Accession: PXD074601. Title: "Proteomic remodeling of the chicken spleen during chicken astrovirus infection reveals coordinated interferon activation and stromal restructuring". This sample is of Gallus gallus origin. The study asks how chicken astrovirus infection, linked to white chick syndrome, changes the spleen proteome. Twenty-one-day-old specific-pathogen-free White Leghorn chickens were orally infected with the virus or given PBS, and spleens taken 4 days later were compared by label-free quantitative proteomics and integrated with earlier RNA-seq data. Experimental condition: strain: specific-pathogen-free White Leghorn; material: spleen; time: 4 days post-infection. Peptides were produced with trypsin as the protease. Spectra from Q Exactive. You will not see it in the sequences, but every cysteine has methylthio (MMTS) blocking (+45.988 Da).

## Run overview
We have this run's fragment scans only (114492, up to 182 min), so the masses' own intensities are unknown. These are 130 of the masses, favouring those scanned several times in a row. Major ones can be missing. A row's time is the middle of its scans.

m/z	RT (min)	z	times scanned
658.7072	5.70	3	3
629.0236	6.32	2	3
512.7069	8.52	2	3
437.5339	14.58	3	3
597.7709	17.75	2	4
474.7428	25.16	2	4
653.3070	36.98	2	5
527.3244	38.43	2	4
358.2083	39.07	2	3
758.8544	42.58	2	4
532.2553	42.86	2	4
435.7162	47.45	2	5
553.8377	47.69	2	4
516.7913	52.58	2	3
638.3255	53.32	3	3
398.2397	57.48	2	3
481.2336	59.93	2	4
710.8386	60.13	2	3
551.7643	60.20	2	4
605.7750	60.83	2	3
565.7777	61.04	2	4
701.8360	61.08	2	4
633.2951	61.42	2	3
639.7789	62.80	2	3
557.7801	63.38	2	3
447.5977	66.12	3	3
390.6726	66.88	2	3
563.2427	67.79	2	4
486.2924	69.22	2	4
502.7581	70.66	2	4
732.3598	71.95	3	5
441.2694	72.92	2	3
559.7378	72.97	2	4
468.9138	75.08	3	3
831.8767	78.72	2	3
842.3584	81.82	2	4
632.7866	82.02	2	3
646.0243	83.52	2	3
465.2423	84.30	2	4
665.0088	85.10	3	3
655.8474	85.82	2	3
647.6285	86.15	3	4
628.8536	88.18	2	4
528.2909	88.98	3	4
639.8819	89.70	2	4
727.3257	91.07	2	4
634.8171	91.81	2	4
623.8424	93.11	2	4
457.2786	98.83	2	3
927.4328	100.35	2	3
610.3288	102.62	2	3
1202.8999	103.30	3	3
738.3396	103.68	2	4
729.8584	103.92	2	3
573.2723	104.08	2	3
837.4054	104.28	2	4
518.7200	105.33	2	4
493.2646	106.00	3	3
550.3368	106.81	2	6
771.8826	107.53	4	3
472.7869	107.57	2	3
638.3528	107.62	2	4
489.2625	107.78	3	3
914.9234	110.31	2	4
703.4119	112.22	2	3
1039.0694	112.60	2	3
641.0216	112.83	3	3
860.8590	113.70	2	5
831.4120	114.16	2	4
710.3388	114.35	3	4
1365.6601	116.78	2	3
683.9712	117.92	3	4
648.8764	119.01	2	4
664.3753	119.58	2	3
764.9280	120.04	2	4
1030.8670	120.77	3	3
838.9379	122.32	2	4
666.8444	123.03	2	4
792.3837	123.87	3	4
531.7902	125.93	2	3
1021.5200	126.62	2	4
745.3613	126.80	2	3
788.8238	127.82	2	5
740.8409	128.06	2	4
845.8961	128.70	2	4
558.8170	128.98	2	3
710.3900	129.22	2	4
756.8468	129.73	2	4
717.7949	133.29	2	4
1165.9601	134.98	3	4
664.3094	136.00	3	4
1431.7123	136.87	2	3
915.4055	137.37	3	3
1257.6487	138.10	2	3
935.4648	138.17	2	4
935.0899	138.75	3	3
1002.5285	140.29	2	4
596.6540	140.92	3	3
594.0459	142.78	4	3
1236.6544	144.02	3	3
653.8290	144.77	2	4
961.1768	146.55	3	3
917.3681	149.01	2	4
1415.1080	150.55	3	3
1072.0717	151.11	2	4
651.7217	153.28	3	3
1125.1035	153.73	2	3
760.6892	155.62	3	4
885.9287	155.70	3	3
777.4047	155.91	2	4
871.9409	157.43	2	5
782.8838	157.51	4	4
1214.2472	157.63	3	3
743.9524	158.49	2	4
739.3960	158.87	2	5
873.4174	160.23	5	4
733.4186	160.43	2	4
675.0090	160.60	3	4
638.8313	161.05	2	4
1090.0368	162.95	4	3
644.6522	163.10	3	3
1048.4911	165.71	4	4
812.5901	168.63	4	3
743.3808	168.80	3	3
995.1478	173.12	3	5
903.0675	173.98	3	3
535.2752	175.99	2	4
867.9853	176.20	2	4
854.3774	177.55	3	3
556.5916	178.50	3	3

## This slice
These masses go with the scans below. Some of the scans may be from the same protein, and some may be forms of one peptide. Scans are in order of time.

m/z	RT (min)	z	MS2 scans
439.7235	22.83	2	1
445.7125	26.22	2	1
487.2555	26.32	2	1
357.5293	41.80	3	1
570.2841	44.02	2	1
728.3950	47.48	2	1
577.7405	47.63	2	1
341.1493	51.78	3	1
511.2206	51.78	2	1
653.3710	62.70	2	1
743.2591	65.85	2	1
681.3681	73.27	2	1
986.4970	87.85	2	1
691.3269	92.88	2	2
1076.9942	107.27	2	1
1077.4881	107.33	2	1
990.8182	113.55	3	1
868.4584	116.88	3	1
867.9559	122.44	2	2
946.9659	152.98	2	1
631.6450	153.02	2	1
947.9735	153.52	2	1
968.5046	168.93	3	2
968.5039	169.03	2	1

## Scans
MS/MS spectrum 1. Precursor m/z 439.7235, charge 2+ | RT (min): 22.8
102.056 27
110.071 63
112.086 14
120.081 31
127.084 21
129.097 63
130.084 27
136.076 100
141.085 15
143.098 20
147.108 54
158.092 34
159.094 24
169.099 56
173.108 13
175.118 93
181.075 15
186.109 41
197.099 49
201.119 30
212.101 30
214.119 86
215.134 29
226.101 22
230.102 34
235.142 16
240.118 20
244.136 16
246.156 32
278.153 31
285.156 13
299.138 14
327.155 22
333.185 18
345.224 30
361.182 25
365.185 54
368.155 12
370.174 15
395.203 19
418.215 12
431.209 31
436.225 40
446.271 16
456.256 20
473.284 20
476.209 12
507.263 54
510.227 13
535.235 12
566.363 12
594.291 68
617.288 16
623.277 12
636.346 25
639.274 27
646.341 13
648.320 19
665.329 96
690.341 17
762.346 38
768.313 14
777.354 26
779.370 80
Matches:
1) VNASAASMK	99%
Source protein: Fascin (FSCN1, D5LPR1)
What each peak is:
- y2, 278.153
- y3, 365.185
- y4, 436.225
- y5, 507.263
- y6, 594.291
- y7, 665.329
- y8, 779.370
- b2, 214.119
- b3, 285.156
- y1-NH3, 130.084
- y4-H2O, 418.215
- y8-NH3, 762.346
- prec-NH3++, 431.209

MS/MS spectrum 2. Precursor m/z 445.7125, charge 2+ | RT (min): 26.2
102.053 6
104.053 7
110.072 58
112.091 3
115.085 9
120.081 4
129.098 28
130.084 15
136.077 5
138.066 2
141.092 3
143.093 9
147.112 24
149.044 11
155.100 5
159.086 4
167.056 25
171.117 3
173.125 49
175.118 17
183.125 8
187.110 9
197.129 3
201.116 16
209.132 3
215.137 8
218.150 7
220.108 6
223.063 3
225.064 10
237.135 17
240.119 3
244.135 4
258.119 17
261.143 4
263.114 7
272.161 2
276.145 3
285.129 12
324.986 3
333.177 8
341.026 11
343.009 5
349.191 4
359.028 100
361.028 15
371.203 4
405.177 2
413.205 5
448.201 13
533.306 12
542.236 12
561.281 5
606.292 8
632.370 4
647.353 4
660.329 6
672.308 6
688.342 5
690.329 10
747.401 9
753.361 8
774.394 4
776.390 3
Matches:
1) HFGAEMAK	99%
Source protein: B-TFIID TATA-box binding protein associated factor 1 (BTAF1, A0A1D5P1T4)
What each peak is:
- y1, 147.112
- y2, 218.150
- y3, 349.191
- y6, 606.292
- y7, 753.361
- b5, 542.236
- y1-NH3, 130.084
- internal-FGAE, 405.177
- E immonium, 102.053
- M immonium, 104.053
- H immonium, 110.072
- F immonium, 120.081

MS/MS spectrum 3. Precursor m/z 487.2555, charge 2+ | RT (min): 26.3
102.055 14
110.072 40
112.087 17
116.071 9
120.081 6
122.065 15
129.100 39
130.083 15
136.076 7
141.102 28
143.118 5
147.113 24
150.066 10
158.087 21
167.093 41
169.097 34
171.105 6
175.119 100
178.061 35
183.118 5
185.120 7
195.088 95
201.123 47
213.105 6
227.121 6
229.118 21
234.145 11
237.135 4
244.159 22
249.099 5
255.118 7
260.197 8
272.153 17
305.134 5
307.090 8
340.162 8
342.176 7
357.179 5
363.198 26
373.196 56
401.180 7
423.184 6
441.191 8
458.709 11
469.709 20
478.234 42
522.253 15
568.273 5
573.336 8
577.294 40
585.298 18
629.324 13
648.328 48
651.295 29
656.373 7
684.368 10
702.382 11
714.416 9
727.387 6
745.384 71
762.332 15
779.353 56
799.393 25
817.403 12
Matches:
1) RDELAVDR	90%
Source protein: Fascin (FSCN1, D5LPR1)
What each peak is:
- y1, 175.119
- y5, 573.336
- y6, 702.382
- y7, 817.403
- b3, 401.180
- b5, 585.298
- b6, 684.368
- b7, 799.393
- b5-NH3, 568.273
- a6, 656.373
- E immonium, 102.055
- R-NH3 immonium, 112.087
Probable co-eluting peptide: VEPAVDTSR (2+, m/z 487.25): b2 229.118, y3 363.198, y5 577.294, y6 648.328, y7 745.384

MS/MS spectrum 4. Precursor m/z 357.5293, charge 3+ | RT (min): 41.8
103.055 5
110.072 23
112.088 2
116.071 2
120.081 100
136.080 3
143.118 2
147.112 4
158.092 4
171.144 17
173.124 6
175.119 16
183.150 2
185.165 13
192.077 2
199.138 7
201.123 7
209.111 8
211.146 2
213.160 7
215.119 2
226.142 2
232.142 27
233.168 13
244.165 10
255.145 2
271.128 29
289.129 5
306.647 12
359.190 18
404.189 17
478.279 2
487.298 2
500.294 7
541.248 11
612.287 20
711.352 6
Matches:
1) FLVVAHGDGR	99%
Source protein: Fascin (FSCN1, D5LPR1)
What each peak is:
- y1, 175.119
- y2, 232.142
- y4, 404.189
- y5, 541.248
- y5++, 271.128
- y6, 612.287
- y6++, 306.647
- y7, 711.352
- y1-NH3, 158.092
- a2, 233.168
- internal-LV-CO, 185.165
- internal-LV, 213.160
- H immonium, 110.072
- R-NH3 immonium, 112.088
- F immonium, 120.081

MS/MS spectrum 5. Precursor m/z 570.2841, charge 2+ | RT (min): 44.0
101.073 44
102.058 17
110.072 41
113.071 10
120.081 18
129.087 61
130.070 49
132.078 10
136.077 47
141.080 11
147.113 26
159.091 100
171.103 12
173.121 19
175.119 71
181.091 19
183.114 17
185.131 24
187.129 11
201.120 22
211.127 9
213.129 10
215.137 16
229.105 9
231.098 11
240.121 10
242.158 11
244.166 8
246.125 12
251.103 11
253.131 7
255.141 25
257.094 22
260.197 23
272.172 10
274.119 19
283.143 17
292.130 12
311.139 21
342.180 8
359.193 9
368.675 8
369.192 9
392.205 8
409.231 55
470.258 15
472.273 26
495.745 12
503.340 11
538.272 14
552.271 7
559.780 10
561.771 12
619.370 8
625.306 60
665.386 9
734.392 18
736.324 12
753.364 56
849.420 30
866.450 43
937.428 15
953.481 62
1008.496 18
Matches:
1) WSLQSEPHR	99%
Source protein: Fascin (FSCN1, D5LPR1)
What each peak is:
- y1, 175.119
- y3, 409.231
- y4, 538.272
- y5, 625.306
- y6, 753.364
- y7, 866.450
- y8, 953.481
- b2, 274.119
- y3-NH3, 392.205
- y6-NH3++, 368.675
- y7-NH3, 849.420
- b3-H2O, 369.192
- a2, 246.125
- prec-NH3++, 561.771
- H immonium, 110.072
- W immonium, 159.091

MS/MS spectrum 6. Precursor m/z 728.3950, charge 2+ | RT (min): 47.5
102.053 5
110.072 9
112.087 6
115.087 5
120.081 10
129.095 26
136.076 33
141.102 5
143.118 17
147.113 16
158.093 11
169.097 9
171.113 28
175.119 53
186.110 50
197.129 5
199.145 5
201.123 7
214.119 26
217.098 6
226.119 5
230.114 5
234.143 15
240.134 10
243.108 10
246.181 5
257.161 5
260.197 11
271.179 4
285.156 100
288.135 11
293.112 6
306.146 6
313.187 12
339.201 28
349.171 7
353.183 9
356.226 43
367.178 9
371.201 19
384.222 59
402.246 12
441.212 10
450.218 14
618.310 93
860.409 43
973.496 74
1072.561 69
Matches:
1) VANVVINQPATDSK	99%
Source protein: B-TFIID TATA-box binding protein associated factor 1 (BTAF1, A0A1D5P1T4)
What each peak is:
- y1, 147.113
- y2, 234.143
- y3, 349.171
- y4, 450.218
- y6, 618.310
- y8, 860.409
- y9, 973.496
- y10, 1072.561
- b2, 171.113
- b3, 285.156
- b4, 384.222
- a2, 143.118
- a3, 257.161
- a4, 356.226
- internal-PA-CO, 141.102
- internal-PA, 169.097
- internal-VV, 199.145
- internal-NV, 214.119
- internal-QP, 226.119
- internal-NQ, 243.108
- internal-NVV, 313.187

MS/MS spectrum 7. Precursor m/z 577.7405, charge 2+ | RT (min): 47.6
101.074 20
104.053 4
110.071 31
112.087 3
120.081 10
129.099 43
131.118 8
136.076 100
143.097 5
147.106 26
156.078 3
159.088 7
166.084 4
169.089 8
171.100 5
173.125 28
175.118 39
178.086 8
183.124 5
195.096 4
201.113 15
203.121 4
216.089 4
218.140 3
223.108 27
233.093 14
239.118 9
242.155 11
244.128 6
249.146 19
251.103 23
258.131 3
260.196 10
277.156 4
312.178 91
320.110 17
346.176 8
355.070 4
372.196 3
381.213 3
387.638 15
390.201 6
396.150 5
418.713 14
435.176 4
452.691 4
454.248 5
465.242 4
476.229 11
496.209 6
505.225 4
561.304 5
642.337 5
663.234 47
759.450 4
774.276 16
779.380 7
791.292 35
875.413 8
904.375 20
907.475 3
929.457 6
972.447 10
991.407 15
Matches:
1) YSLQSCDHR	99%
Source protein: Fascin (FSCN1, D5LPR1)
What each peak is:
- y1, 175.118
- y2, 312.178
- y5, 663.234
- y6, 791.292
- y6++, 396.150
- y7, 904.375
- y7++, 452.691
- y8, 991.407
- y8++, 496.209
- b2, 251.103
- y6-NH3++, 387.638
- b2-H2O, 233.093
- b3-H2O, 346.176
- a2, 223.108
- H immonium, 110.071
- R-NH3 immonium, 112.087
- Y immonium, 136.076

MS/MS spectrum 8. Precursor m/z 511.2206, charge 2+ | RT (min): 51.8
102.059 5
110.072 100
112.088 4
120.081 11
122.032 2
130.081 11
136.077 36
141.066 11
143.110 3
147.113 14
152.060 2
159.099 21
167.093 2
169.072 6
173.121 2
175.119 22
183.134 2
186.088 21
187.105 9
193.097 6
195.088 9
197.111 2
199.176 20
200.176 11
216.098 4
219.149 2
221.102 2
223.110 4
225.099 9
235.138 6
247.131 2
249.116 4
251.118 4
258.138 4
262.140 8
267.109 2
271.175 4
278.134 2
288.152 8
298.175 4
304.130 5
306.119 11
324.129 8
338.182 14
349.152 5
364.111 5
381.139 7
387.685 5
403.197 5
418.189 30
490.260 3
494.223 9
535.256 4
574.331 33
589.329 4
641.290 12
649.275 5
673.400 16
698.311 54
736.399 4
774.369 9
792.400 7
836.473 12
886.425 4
Matches:
1) GEHGFIGCR	99%
Source protein: Fascin (FSCN1, D5LPR1)
What each peak is:
- y1, 175.119
- y3, 381.139
- y4, 494.223
- y5, 641.290
- y6, 698.311
- y7++, 418.189
- b3, 324.129
- y3-NH3, 364.111
- b3-H2O, 306.119
- internal-HG-CO, 167.093
- internal-HG, 195.088
- internal-EH, 267.109
- H immonium, 110.072
- R-NH3 immonium, 112.088
- F immonium, 120.081

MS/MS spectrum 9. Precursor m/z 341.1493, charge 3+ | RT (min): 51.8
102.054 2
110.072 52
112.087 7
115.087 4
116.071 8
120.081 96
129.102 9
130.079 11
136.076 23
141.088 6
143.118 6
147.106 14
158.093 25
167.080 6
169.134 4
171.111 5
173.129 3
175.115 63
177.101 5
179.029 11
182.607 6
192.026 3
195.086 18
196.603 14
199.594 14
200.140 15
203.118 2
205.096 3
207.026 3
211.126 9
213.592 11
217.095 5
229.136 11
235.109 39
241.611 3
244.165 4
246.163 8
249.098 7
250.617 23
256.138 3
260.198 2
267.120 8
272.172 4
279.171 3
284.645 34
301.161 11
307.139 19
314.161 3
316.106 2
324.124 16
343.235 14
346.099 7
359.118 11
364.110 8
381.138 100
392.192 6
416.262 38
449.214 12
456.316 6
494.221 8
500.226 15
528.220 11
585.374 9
Same neutral mass as scan 8, in a different charge state and at about the same time. Recurring here: scan 8's b3, y3 and y4.
Matches:
1) GEHGFIGCR	85%
2) anything else	15%
Source protein: Fascin (FSCN1, D5LPR1)
What each peak is:
- y3, 381.138
- y4, 494.221
- b3, 324.124
- b5, 528.220
- y1-NH3, 158.093
- y3-NH3, 364.110
- a5, 500.226
- E immonium, 102.054
- H immonium, 110.072
- R-NH3 immonium, 112.087
- F immonium, 120.081

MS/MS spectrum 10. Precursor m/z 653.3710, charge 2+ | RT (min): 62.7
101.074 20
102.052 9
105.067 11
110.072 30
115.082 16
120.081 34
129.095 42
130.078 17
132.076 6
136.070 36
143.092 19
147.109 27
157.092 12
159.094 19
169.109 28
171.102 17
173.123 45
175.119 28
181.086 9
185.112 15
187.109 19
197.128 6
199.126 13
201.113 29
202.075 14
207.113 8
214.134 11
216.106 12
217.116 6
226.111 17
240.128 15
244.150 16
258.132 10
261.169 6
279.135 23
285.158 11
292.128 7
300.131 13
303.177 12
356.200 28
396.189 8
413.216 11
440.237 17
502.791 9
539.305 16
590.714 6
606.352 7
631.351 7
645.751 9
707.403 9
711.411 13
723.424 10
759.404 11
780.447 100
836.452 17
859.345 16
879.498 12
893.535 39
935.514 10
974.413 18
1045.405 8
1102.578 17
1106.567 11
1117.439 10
Matches:
1) IGNQLGALVHQR	99%
Source protein: Far upstream element binding protein 3 (FUBP3, A0A3Q2TU83)
What each peak is:
- y1, 175.119
- y2, 303.177
- y3, 440.237
- y4, 539.305
- y6, 723.424
- y7, 780.447
- y8, 893.535
- b3, 285.158
- b4, 413.216
- y9-NH3++, 502.791
- b4-NH3, 396.189
- internal-GNQ, 300.131
- H immonium, 110.072

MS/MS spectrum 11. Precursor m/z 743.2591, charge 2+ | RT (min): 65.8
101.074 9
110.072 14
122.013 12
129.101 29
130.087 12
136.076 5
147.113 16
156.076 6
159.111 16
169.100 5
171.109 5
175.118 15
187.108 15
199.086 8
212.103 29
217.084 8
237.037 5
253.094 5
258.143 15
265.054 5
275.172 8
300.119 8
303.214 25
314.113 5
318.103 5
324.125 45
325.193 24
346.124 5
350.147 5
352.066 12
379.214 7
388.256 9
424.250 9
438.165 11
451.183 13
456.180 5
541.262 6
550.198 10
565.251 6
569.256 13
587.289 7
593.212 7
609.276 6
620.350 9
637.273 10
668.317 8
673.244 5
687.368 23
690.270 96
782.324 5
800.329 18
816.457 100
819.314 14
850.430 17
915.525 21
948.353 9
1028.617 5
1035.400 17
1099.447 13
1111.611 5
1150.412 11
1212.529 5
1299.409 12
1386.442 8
Matches:
1) VSCDSEEPGPDCR	99%
Source protein: Fascin (FSCN1, D5LPR1)
What each peak is:
- y1, 175.118
- y5, 593.212
- y6, 690.270
- y7, 819.314
- y8, 948.353
- y10, 1150.412
- y11, 1299.409
- y12, 1386.442
- b2, 187.108
- y6-NH3, 673.244
- b2-H2O, 169.100
- a2, 159.111
- internal-SEE, 346.124

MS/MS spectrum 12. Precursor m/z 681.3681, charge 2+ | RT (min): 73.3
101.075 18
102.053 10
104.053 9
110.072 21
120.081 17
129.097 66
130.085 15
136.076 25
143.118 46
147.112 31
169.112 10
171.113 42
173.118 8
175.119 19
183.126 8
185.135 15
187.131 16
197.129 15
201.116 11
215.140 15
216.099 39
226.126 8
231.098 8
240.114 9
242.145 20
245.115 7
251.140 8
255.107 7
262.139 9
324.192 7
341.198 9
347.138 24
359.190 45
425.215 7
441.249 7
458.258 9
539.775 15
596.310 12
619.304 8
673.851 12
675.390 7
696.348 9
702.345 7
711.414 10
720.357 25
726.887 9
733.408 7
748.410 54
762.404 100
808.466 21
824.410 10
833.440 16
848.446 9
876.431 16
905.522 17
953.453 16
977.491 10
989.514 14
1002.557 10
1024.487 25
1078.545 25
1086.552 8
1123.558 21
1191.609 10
Matches:
1) AVITEDFKVPDK	99%
Source protein: Far upstream element binding protein 3 (FUBP3, A0A3Q2TU83)
What each peak is:
- y1, 147.112
- y2, 262.139
- y3, 359.190
- y4, 458.258
- y7, 848.446
- y8, 977.491
- y9, 1078.545
- y9++, 539.775
- y10, 1191.609
- y10++, 596.310
- b2, 171.113
- y1-NH3, 130.085
- y2-NH3, 245.115
- a2, 143.118
- E immonium, 102.053
- F immonium, 120.081

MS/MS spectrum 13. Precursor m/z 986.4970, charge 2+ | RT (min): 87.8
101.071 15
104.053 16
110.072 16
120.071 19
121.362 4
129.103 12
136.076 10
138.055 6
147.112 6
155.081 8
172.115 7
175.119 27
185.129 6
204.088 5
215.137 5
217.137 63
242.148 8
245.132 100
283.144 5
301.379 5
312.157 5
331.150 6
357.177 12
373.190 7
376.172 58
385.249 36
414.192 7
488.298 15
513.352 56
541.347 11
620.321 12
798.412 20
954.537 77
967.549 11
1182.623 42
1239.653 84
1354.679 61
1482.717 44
Matches:
1) MIMIQDGPMPTGADKPLR via the M+1 peak	99%
Source protein: Far upstream element binding protein 3 (FUBP3, A0A3Q2TU83)
What each peak is:
- y1, 175.119
- y4, 513.352
- y9, 954.537
- y11, 1182.623
- y12, 1239.653
- y12++, 620.321
- y13, 1354.679
- y15++, 798.412
- b2, 245.132
- b3, 376.172
- a2, 217.137
- internal-GP, 155.081
- internal-IQ, 242.148
- internal-IQD, 357.177
- internal-MIQ, 373.190
- Q immonium, 101.071
- M immonium, 104.053

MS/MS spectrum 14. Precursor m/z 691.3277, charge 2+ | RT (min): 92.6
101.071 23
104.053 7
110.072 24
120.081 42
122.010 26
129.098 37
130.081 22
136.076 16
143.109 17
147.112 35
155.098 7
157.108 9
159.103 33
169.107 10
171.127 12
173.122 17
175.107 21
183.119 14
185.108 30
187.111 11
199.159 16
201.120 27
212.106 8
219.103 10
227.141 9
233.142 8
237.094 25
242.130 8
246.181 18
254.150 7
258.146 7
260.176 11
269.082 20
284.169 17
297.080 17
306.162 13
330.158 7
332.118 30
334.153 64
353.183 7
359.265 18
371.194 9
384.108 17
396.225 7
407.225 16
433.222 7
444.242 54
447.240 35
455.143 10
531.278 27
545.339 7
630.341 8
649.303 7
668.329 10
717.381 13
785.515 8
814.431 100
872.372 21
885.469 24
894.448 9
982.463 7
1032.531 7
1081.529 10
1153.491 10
Matches:
1) LSCFAPSVSPAEK	99%
Source protein: Fascin (FSCN1, D5LPR1)
What each peak is:
- y1, 147.112
- y4, 444.242
- y5, 531.278
- y6, 630.341
- y7, 717.381
- y8, 814.431
- y9, 885.469
- y10, 1032.531
- b2, 201.120
- y2-H2O, 258.146
- internal-PSVS, 371.194
- internal-SCFA, 455.143
- F immonium, 120.081

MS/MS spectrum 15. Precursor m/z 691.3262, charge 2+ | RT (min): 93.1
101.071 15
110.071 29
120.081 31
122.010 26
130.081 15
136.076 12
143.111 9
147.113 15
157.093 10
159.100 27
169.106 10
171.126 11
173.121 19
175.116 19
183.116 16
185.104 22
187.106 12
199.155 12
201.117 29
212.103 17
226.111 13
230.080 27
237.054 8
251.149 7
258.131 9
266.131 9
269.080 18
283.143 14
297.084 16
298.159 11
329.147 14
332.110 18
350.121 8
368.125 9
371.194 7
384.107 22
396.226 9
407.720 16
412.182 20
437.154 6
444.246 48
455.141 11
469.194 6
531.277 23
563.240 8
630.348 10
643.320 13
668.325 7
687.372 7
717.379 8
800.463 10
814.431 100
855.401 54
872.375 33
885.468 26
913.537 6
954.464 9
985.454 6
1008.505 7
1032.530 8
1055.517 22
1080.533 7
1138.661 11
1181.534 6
The same precursor as scan 14. Shared peaks include scan 14's y1, y4, y5, y6, y7, y8, y9 and y10.
Matches:
1) LSCFAPSVSPAEK	99%
Source protein: Fascin (FSCN1, D5LPR1)
What each peak is:
- y1, 147.113
- y4, 444.246
- y5, 531.277
- y6, 630.348
- y7, 717.379
- y8, 814.431
- y8++, 407.720
- y9, 885.468
- y10, 1032.530
- y11, 1181.534
- b3, 350.121
- b2-H2O, 183.116
- b3-H2O, 332.110
- internal-PSVS, 371.194
- internal-SCF, 384.107
- internal-SCFA, 455.141
- F immonium, 120.081

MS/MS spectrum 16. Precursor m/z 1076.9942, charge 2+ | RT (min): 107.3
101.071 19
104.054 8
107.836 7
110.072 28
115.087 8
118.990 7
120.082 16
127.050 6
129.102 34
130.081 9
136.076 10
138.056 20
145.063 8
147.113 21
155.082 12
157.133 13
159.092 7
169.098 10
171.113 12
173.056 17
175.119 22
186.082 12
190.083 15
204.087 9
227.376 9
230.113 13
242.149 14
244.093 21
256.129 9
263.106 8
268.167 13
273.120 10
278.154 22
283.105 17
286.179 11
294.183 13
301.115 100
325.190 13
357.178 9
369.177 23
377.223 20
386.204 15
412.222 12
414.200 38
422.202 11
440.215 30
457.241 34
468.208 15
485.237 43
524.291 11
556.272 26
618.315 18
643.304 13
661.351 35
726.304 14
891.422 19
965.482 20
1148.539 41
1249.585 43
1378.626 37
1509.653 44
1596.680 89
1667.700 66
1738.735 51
Matches:
1) N(deam)GQLAASMETAGETEHFVMK via the M+1 peak	90%
Source protein: Fascin (FSCN1, D5LPR1)
What each peak is:
- y1, 147.113
- y2, 278.154
- y3, 377.223
- y4, 524.291
- y5, 661.351
- y10, 1148.539
- y11, 1249.585
- y12, 1378.626
- y13, 1509.653
- b2, 173.056
- b3, 301.115
- b4, 414.200
- b5, 485.237
- b6, 556.272
- b7, 643.304
- y1-H2O, 129.102
- b3-H2O, 283.105
- b5-NH3, 468.208
- a2, 145.063
- a3, 273.120
- a4, 386.204
- a5, 457.241
- internal-AAS, 230.113
- internal-QL, 242.149
- Q immonium, 101.071
- M immonium, 104.054
- H immonium, 110.072
- F immonium, 120.082

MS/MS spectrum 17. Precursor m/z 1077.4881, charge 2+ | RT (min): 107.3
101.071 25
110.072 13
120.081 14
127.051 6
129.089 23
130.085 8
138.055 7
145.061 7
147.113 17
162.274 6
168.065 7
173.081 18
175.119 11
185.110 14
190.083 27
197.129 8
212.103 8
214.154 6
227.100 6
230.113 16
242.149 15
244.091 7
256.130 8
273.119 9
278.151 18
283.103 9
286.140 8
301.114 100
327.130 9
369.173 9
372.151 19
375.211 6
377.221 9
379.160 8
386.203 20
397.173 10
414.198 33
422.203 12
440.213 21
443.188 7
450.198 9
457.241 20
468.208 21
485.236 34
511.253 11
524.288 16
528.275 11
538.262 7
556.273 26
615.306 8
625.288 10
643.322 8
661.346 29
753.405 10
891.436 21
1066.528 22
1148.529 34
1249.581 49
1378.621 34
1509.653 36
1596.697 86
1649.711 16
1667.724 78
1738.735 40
Matches:
1) N(deam)GQLAASMETAGETEHFVMK via the M+2 peak	80%
2) NGQ(deam)LAASMETAGETEHFVMK via the M+2 peak	10%
Source protein: Fascin (FSCN1, D5LPR1)
What each peak is (best match):
- y1, 147.113
- y2, 278.151
- y3, 377.221
- y4, 524.288
- y5, 661.346
- y7, 891.436
- y10, 1148.529
- y11, 1249.581
- y11++, 625.288
- y12, 1378.621
- y13, 1509.653
- y14, 1596.697
- y15, 1667.724
- b3, 301.114
- b4, 414.198
- b5, 485.236
- b6, 556.273
- y1-NH3, 130.085
- y15-H2O, 1649.711
- b3-H2O, 283.103
- b4-NH3, 397.173
- b5-NH3, 468.208
- b6-H2O, 538.262
- a2, 145.061
- a3, 273.119
- a4, 386.203
- a5, 457.241
- a6, 528.275
- internal-AAS-H2O, 212.103
- internal-QL-CO, 214.154
- internal-AAS, 230.113
- internal-QL, 242.149
- Q immonium, 101.071
- H immonium, 110.072
- F immonium, 120.081

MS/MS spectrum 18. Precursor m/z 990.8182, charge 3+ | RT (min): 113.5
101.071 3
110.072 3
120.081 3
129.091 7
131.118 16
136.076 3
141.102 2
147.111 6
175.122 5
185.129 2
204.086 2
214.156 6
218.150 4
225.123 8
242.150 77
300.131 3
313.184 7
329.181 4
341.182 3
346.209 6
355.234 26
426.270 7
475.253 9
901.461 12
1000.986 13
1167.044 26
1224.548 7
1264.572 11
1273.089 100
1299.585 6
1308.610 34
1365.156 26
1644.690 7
Matches:
1) IQIAPDSGGMPERPCVLTGTPESIEQAK	90%
Source protein: Far upstream element binding protein 3 (FUBP3, A0A3Q2TU83)
What each peak is:
- y1, 147.111
- y2, 218.150
- y3, 346.209
- y4, 475.253
- y8, 901.461
- y18++, 1000.986
- y22++, 1167.044
- y23++, 1224.548
- y24++, 1273.089
- y25++, 1308.610
- y26++, 1365.156
- b2, 242.150
- b3, 355.234
- b4, 426.270
- y3-NH3, 329.181
- y24-NH3++, 1264.572
- y25-H2O++, 1299.585
- b2-NH3, 225.123
- a2, 214.156
- internal-IA, 185.129
- internal-QIA, 313.184
- Q immonium, 101.071

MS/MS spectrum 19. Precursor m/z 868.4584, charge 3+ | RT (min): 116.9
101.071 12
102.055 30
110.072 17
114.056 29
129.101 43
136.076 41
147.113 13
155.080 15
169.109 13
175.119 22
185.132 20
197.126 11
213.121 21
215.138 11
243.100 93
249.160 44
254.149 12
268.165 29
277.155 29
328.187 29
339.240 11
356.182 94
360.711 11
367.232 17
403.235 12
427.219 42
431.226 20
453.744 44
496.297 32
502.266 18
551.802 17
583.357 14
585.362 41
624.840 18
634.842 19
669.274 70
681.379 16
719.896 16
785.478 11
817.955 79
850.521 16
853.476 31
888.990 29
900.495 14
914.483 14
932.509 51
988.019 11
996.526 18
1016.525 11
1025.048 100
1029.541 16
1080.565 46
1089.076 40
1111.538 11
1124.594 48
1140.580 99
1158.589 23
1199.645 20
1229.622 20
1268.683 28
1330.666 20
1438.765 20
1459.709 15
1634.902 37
Matches:
1) (ac)-AELAQGQSAAPVGIKPEGFVDALHR	99%
Source protein: Far upstream element binding protein 3 (FUBP3, A0A3Q2TU83)
What each peak is:
- y1, 175.119
- y4, 496.297
- y8, 914.483
- y10, 1140.580
- y11, 1268.683
- y11++, 634.842
- y13, 1438.765
- y13++, 719.896
- y15, 1634.902
- y15++, 817.955
- y16++, 853.476
- y17++, 888.990
- y18++, 932.509
- y19++, 996.526
- y20++, 1025.048
- y21++, 1089.076
- y22++, 1124.594
- b1, 114.056
- b2, 243.100
- b3, 356.182
- b4, 427.219
- y20-NH3++, 1016.525
- y21-NH3++, 1080.565
- b20-H2O++, 988.019
- a3, 328.187
- internal-PVG, 254.149
- internal-APV, 268.165
- internal-IKP, 339.240
- internal-PVGI, 367.232
- Q immonium, 101.071
- E immonium, 102.055
- H immonium, 110.072

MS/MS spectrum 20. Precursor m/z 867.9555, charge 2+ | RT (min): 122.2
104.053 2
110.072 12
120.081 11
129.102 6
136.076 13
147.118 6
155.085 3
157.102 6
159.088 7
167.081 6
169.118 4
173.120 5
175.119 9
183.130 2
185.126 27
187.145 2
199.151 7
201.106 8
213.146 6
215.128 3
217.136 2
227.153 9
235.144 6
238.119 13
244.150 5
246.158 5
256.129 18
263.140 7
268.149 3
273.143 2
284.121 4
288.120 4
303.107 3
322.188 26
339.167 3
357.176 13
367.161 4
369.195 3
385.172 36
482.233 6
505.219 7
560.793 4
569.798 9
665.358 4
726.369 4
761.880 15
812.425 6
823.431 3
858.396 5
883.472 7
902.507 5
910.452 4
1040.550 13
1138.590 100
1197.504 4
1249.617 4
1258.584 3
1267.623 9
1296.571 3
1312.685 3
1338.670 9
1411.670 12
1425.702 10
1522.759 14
Matches:
1) LVPSAEPGTAFTLEFR	99%
Source protein: Fascin (FSCN1, D5LPR1)
What each peak is:
- y1, 175.119
- y2, 322.188
- y5, 665.358
- y6, 812.425
- y7, 883.472
- y10, 1138.590
- y10++, 569.798
- y11, 1267.623
- y12, 1338.670
- y13, 1425.702
- y14, 1522.759
- y14++, 761.880
- y10-H2O++, 560.793
- y11-H2O, 1249.617
- internal-PSA-H2O, 238.119
- internal-PSA, 256.129
- internal-SAE, 288.120
- internal-PSAE, 385.172
- F immonium, 120.081

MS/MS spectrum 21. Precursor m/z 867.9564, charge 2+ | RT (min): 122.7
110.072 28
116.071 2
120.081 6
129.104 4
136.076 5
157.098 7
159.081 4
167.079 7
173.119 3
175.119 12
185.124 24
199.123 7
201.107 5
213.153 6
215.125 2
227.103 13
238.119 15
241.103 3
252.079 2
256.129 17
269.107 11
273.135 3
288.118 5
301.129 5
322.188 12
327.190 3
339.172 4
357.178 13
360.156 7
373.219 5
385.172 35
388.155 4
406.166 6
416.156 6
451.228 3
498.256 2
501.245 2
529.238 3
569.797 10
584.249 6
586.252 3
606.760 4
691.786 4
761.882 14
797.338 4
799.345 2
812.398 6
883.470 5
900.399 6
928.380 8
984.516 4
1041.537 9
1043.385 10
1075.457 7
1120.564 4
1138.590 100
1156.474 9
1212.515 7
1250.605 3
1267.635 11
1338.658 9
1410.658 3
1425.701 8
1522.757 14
Same precursor as scan 20. Recurring here: that scan's y7, y10, y10++, y11, y12, y13, y14 and y14++.
Matches:
1) LVPSAEPGTAFTLEFR	99%
Source protein: Fascin (FSCN1, D5LPR1)
What each peak is:
- y1, 175.119
- y2, 322.188
- y3, 451.228
- y7, 883.470
- y8, 984.516
- y9, 1041.537
- y10, 1138.590
- y10++, 569.797
- y11, 1267.635
- y12, 1338.658
- y13, 1425.701
- y14, 1522.757
- y14++, 761.882
- y11-NH3, 1250.605
- internal-PSA-H2O, 238.119
- internal-PSA, 256.129
- internal-SAE, 288.118
- internal-PSAE, 385.172
- F immonium, 120.081

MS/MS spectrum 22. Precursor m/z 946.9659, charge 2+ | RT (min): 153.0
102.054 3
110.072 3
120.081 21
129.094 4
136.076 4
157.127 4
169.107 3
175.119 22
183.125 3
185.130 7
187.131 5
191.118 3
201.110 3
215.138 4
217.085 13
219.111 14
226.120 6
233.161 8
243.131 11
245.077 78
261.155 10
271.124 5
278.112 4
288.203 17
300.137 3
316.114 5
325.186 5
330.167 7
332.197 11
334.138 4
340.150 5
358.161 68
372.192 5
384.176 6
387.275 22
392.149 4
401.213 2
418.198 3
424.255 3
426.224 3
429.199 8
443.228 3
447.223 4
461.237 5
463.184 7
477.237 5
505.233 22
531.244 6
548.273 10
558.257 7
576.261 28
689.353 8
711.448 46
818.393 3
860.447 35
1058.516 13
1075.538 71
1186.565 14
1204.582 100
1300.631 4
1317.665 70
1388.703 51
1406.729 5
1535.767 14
Matches:
1) DELFALEQSCPQVVLR	99%
Source protein: Fascin (FSCN1, D5LPR1)
What each peak is:
- y1, 175.119
- y2, 288.203
- y3, 387.275
- y6, 711.448
- y7, 860.447
- y9, 1075.538
- y10, 1204.582
- y11, 1317.665
- y12, 1388.703
- y13, 1535.767
- b2, 245.077
- b3, 358.161
- b4, 505.233
- b5, 576.261
- b6, 689.353
- b7, 818.393
- y9-NH3, 1058.516
- y10-H2O, 1186.565
- y11-NH3, 1300.631
- b3-H2O, 340.150
- b5-H2O, 558.257
- a2, 217.085
- a3, 330.167
- a4, 477.237
- a5, 548.273
- internal-AL, 185.130
- internal-FA-CO, 191.118
- internal-FA, 219.111
- internal-PQ, 226.120
- internal-PQV, 325.186
- internal-LFA, 332.197
- internal-PQVV, 424.255
- internal-ELFA, 461.237
- E immonium, 102.054
- F immonium, 120.081

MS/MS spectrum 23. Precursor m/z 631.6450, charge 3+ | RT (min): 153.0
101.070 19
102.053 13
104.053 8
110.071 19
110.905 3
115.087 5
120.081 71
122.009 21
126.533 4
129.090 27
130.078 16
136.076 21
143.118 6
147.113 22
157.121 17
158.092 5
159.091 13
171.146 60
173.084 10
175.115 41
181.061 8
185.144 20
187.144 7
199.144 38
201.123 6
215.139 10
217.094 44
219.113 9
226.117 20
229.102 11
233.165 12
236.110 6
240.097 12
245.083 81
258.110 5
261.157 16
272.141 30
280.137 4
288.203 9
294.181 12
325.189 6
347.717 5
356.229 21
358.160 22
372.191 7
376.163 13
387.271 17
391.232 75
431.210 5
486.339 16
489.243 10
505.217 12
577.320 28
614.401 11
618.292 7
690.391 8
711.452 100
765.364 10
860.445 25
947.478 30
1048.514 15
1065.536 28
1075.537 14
The same neutral mass as scan 22, in a different charge state and at about the same time. Recurring here: scan 22's b3, y2, y3, y6, y7 and y9.
Matches:
1) DELFALEQSCPQVVLR	99%
Source protein: Fascin (FSCN1, D5LPR1)
What each peak is:
- y2, 288.203
- y3, 387.271
- y4, 486.339
- y5, 614.401
- y6, 711.452
- y6++, 356.229
- y7, 860.445
- y8, 947.478
- y9, 1075.537
- b3, 358.160
- y1-NH3, 158.092
- y6-NH3++, 347.717
- internal-PQV, 325.189
- Q immonium, 101.070
- E immonium, 102.053
- F immonium, 120.081

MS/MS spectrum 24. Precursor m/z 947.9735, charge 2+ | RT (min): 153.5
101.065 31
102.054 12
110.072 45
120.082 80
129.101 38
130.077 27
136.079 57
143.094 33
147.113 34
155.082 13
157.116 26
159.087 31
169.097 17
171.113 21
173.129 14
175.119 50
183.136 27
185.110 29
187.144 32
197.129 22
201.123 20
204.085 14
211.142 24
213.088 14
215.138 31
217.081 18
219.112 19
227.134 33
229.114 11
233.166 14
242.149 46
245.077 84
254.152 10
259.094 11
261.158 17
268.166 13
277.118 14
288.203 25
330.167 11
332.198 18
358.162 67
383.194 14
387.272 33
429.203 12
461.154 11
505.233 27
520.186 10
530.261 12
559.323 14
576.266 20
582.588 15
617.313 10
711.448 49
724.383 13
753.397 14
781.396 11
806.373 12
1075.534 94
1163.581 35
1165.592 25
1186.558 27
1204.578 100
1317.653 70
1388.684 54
Matches:
1) DELFALEQSCPQVVLR via the M+2 peak	99%
Source protein: Fascin (FSCN1, D5LPR1)
What each peak is:
- y1, 175.119
- y2, 288.203
- y3, 387.272
- y6, 711.448
- y9, 1075.534
- y10, 1204.578
- y11, 1317.653
- y12, 1388.684
- b2, 245.077
- b3, 358.162
- b4, 505.233
- b5, 576.266
- y10-H2O, 1186.558
- a2, 217.081
- a3, 330.167
- internal-FA, 219.112
- internal-LF-CO, 233.166
- internal-LF, 261.158
- internal-LFA, 332.198
- E immonium, 102.054
- F immonium, 120.082

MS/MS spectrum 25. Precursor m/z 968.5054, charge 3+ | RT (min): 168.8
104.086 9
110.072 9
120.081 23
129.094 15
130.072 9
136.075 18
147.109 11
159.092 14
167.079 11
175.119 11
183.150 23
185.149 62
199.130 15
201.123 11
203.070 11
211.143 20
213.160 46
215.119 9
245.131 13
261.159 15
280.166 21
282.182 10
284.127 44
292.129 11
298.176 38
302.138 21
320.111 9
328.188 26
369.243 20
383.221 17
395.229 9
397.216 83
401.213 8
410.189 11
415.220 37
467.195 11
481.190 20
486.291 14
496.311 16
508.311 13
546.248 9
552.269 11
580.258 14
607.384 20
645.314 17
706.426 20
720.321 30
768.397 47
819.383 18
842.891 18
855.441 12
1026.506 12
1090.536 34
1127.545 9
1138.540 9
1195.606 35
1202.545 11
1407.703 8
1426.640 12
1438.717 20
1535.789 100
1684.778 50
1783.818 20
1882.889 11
Matches:
1) LVDSVPLPSLVVCPPTLTGHWVDEVGK	90%
Source protein: B-TFIID TATA-box binding protein associated factor 1 (BTAF1, A0A1D5P1T4)
What each peak is:
- y9, 1026.506
- y10, 1127.545
- y13, 1438.717
- y14, 1535.789
- y14++, 768.397
- y15, 1684.778
- y15++, 842.891
- y16, 1783.818
- y17, 1882.889
- y20++, 1090.536
- y22++, 1195.606
- b2, 213.160
- b3, 328.188
- b4, 415.220
- b7-H2O, 706.426
- internal-LPS-H2O, 280.166
- internal-LPS, 298.176
- internal-PLPS, 395.229
- internal-PSLVV, 496.311
- internal-PLPSL, 508.311
- internal-PLPSLV, 607.384
- H immonium, 110.072
- W immonium, 159.092

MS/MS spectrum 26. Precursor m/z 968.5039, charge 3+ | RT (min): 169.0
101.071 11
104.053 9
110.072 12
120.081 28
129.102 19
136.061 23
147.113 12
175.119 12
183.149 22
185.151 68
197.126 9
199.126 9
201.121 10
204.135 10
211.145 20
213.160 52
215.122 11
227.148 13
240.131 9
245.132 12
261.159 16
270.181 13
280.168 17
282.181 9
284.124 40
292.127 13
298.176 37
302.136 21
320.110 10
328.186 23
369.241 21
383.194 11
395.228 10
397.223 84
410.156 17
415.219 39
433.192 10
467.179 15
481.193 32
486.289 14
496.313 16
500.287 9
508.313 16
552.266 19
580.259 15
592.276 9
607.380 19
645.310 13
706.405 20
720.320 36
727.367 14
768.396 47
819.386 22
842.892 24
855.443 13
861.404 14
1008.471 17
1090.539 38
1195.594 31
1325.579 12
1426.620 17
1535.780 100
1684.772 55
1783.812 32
Same precursor as scan 25 and at about the same time. Shared peaks include scan 25's b2, b3, b4, y14, y14++, y15, y15++ and y20++.
Matches:
1) LVDSVPLPSLVVCPPTLTGHWVDEVGK	90%
Source protein: B-TFIID TATA-box binding protein associated factor 1 (BTAF1, A0A1D5P1T4)
What each peak is:
- y1, 147.113
- y2, 204.135
- y14, 1535.780
- y14++, 768.396
- y15, 1684.772
- y15++, 842.892
- y20++, 1090.539
- b2, 213.160
- b3, 328.186
- b4, 415.219
- y1-H2O, 129.102
- b7-H2O, 706.405
- internal-VDS-H2O, 284.124
- internal-LPS, 298.176
- internal-VDS, 302.136
- internal-PLPS, 395.228
- internal-PSLVV, 496.313
- internal-PLPSL, 508.313
- internal-PLPSLV, 607.380
- internal-PSLVVC, 645.310
- H immonium, 110.072

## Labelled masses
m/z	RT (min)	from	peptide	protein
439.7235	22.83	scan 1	VNASAASMK	FSCN1
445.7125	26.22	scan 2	HFGAEMAK	BTAF1
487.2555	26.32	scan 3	RDELAVDR	FSCN1
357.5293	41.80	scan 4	FLVVAHGDGR	FSCN1
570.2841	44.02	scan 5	WSLQSEPHR	FSCN1
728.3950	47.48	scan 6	VANVVINQPATDSK	BTAF1
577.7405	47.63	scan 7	YSLQSCDHR	FSCN1
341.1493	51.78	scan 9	GEHGFIGCR	FSCN1
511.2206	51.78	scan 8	GEHGFIGCR	FSCN1
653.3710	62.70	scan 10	IGNQLGALVHQR	FUBP3
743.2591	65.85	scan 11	VSCDSEEPGPDCR	FSCN1
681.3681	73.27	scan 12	AVITEDFKVPDK	FUBP3
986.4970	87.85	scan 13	MIMIQDGPMPTGADKPLR via the M+1 peak	FUBP3
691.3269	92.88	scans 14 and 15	LSCFAPSVSPAEK	FSCN1
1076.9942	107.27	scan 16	N(deam)GQLAASMETAGETEHFVMK via the M+1 peak	FSCN1
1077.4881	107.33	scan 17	N(deam)GQLAASMETAGETEHFVMK via the M+2 peak (uncertain)	FSCN1
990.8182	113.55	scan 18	IQIAPDSGGMPERPCVLTGTPESIEQAK	FUBP3
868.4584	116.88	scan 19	(ac)-AELAQGQSAAPVGIKPEGFVDALHR	FUBP3
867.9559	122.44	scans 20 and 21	LVPSAEPGTAFTLEFR	FSCN1
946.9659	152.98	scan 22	DELFALEQSCPQVVLR	FSCN1
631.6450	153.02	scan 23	DELFALEQSCPQVVLR	FSCN1
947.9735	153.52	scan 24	DELFALEQSCPQVVLR via the M+2 peak	FSCN1
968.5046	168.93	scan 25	LVDSVPLPSLVVCPPTLTGHWVDEVGK	BTAF1
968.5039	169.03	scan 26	LVDSVPLPSLVVCPPTLTGHWVDEVGK	BTAF1

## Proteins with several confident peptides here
- Scans 1, 3, 4, 5, 7, 8, 9, 11, 14, 15, 16, 17, 20, 21, 22, 23 and 24: 11 peptides of Fascin (FSCN1, D5LPR1). These scans cover residues 33-41, 76-107, 117-129, 157-164, 183-191, 199-214, 248-263, 357-376 and 387-395 of its 490 residues.
- Scans 2, 6, 25 and 26: 3 peptides of B-TFIID TATA-box binding protein associated factor 1 (BTAF1, A0A1D5P1T4). These scans cover residues 248-261, 1030-1037 and 1314-1340 of its 1843 residues.
- Scans 10, 12, 13, 18 and 19: 5 peptides of Far upstream element binding protein 3 (FUBP3, A0A3Q2TU83). These scans cover residues 2-26, 82-105, 129-156 and 214-231 of its 586 residues.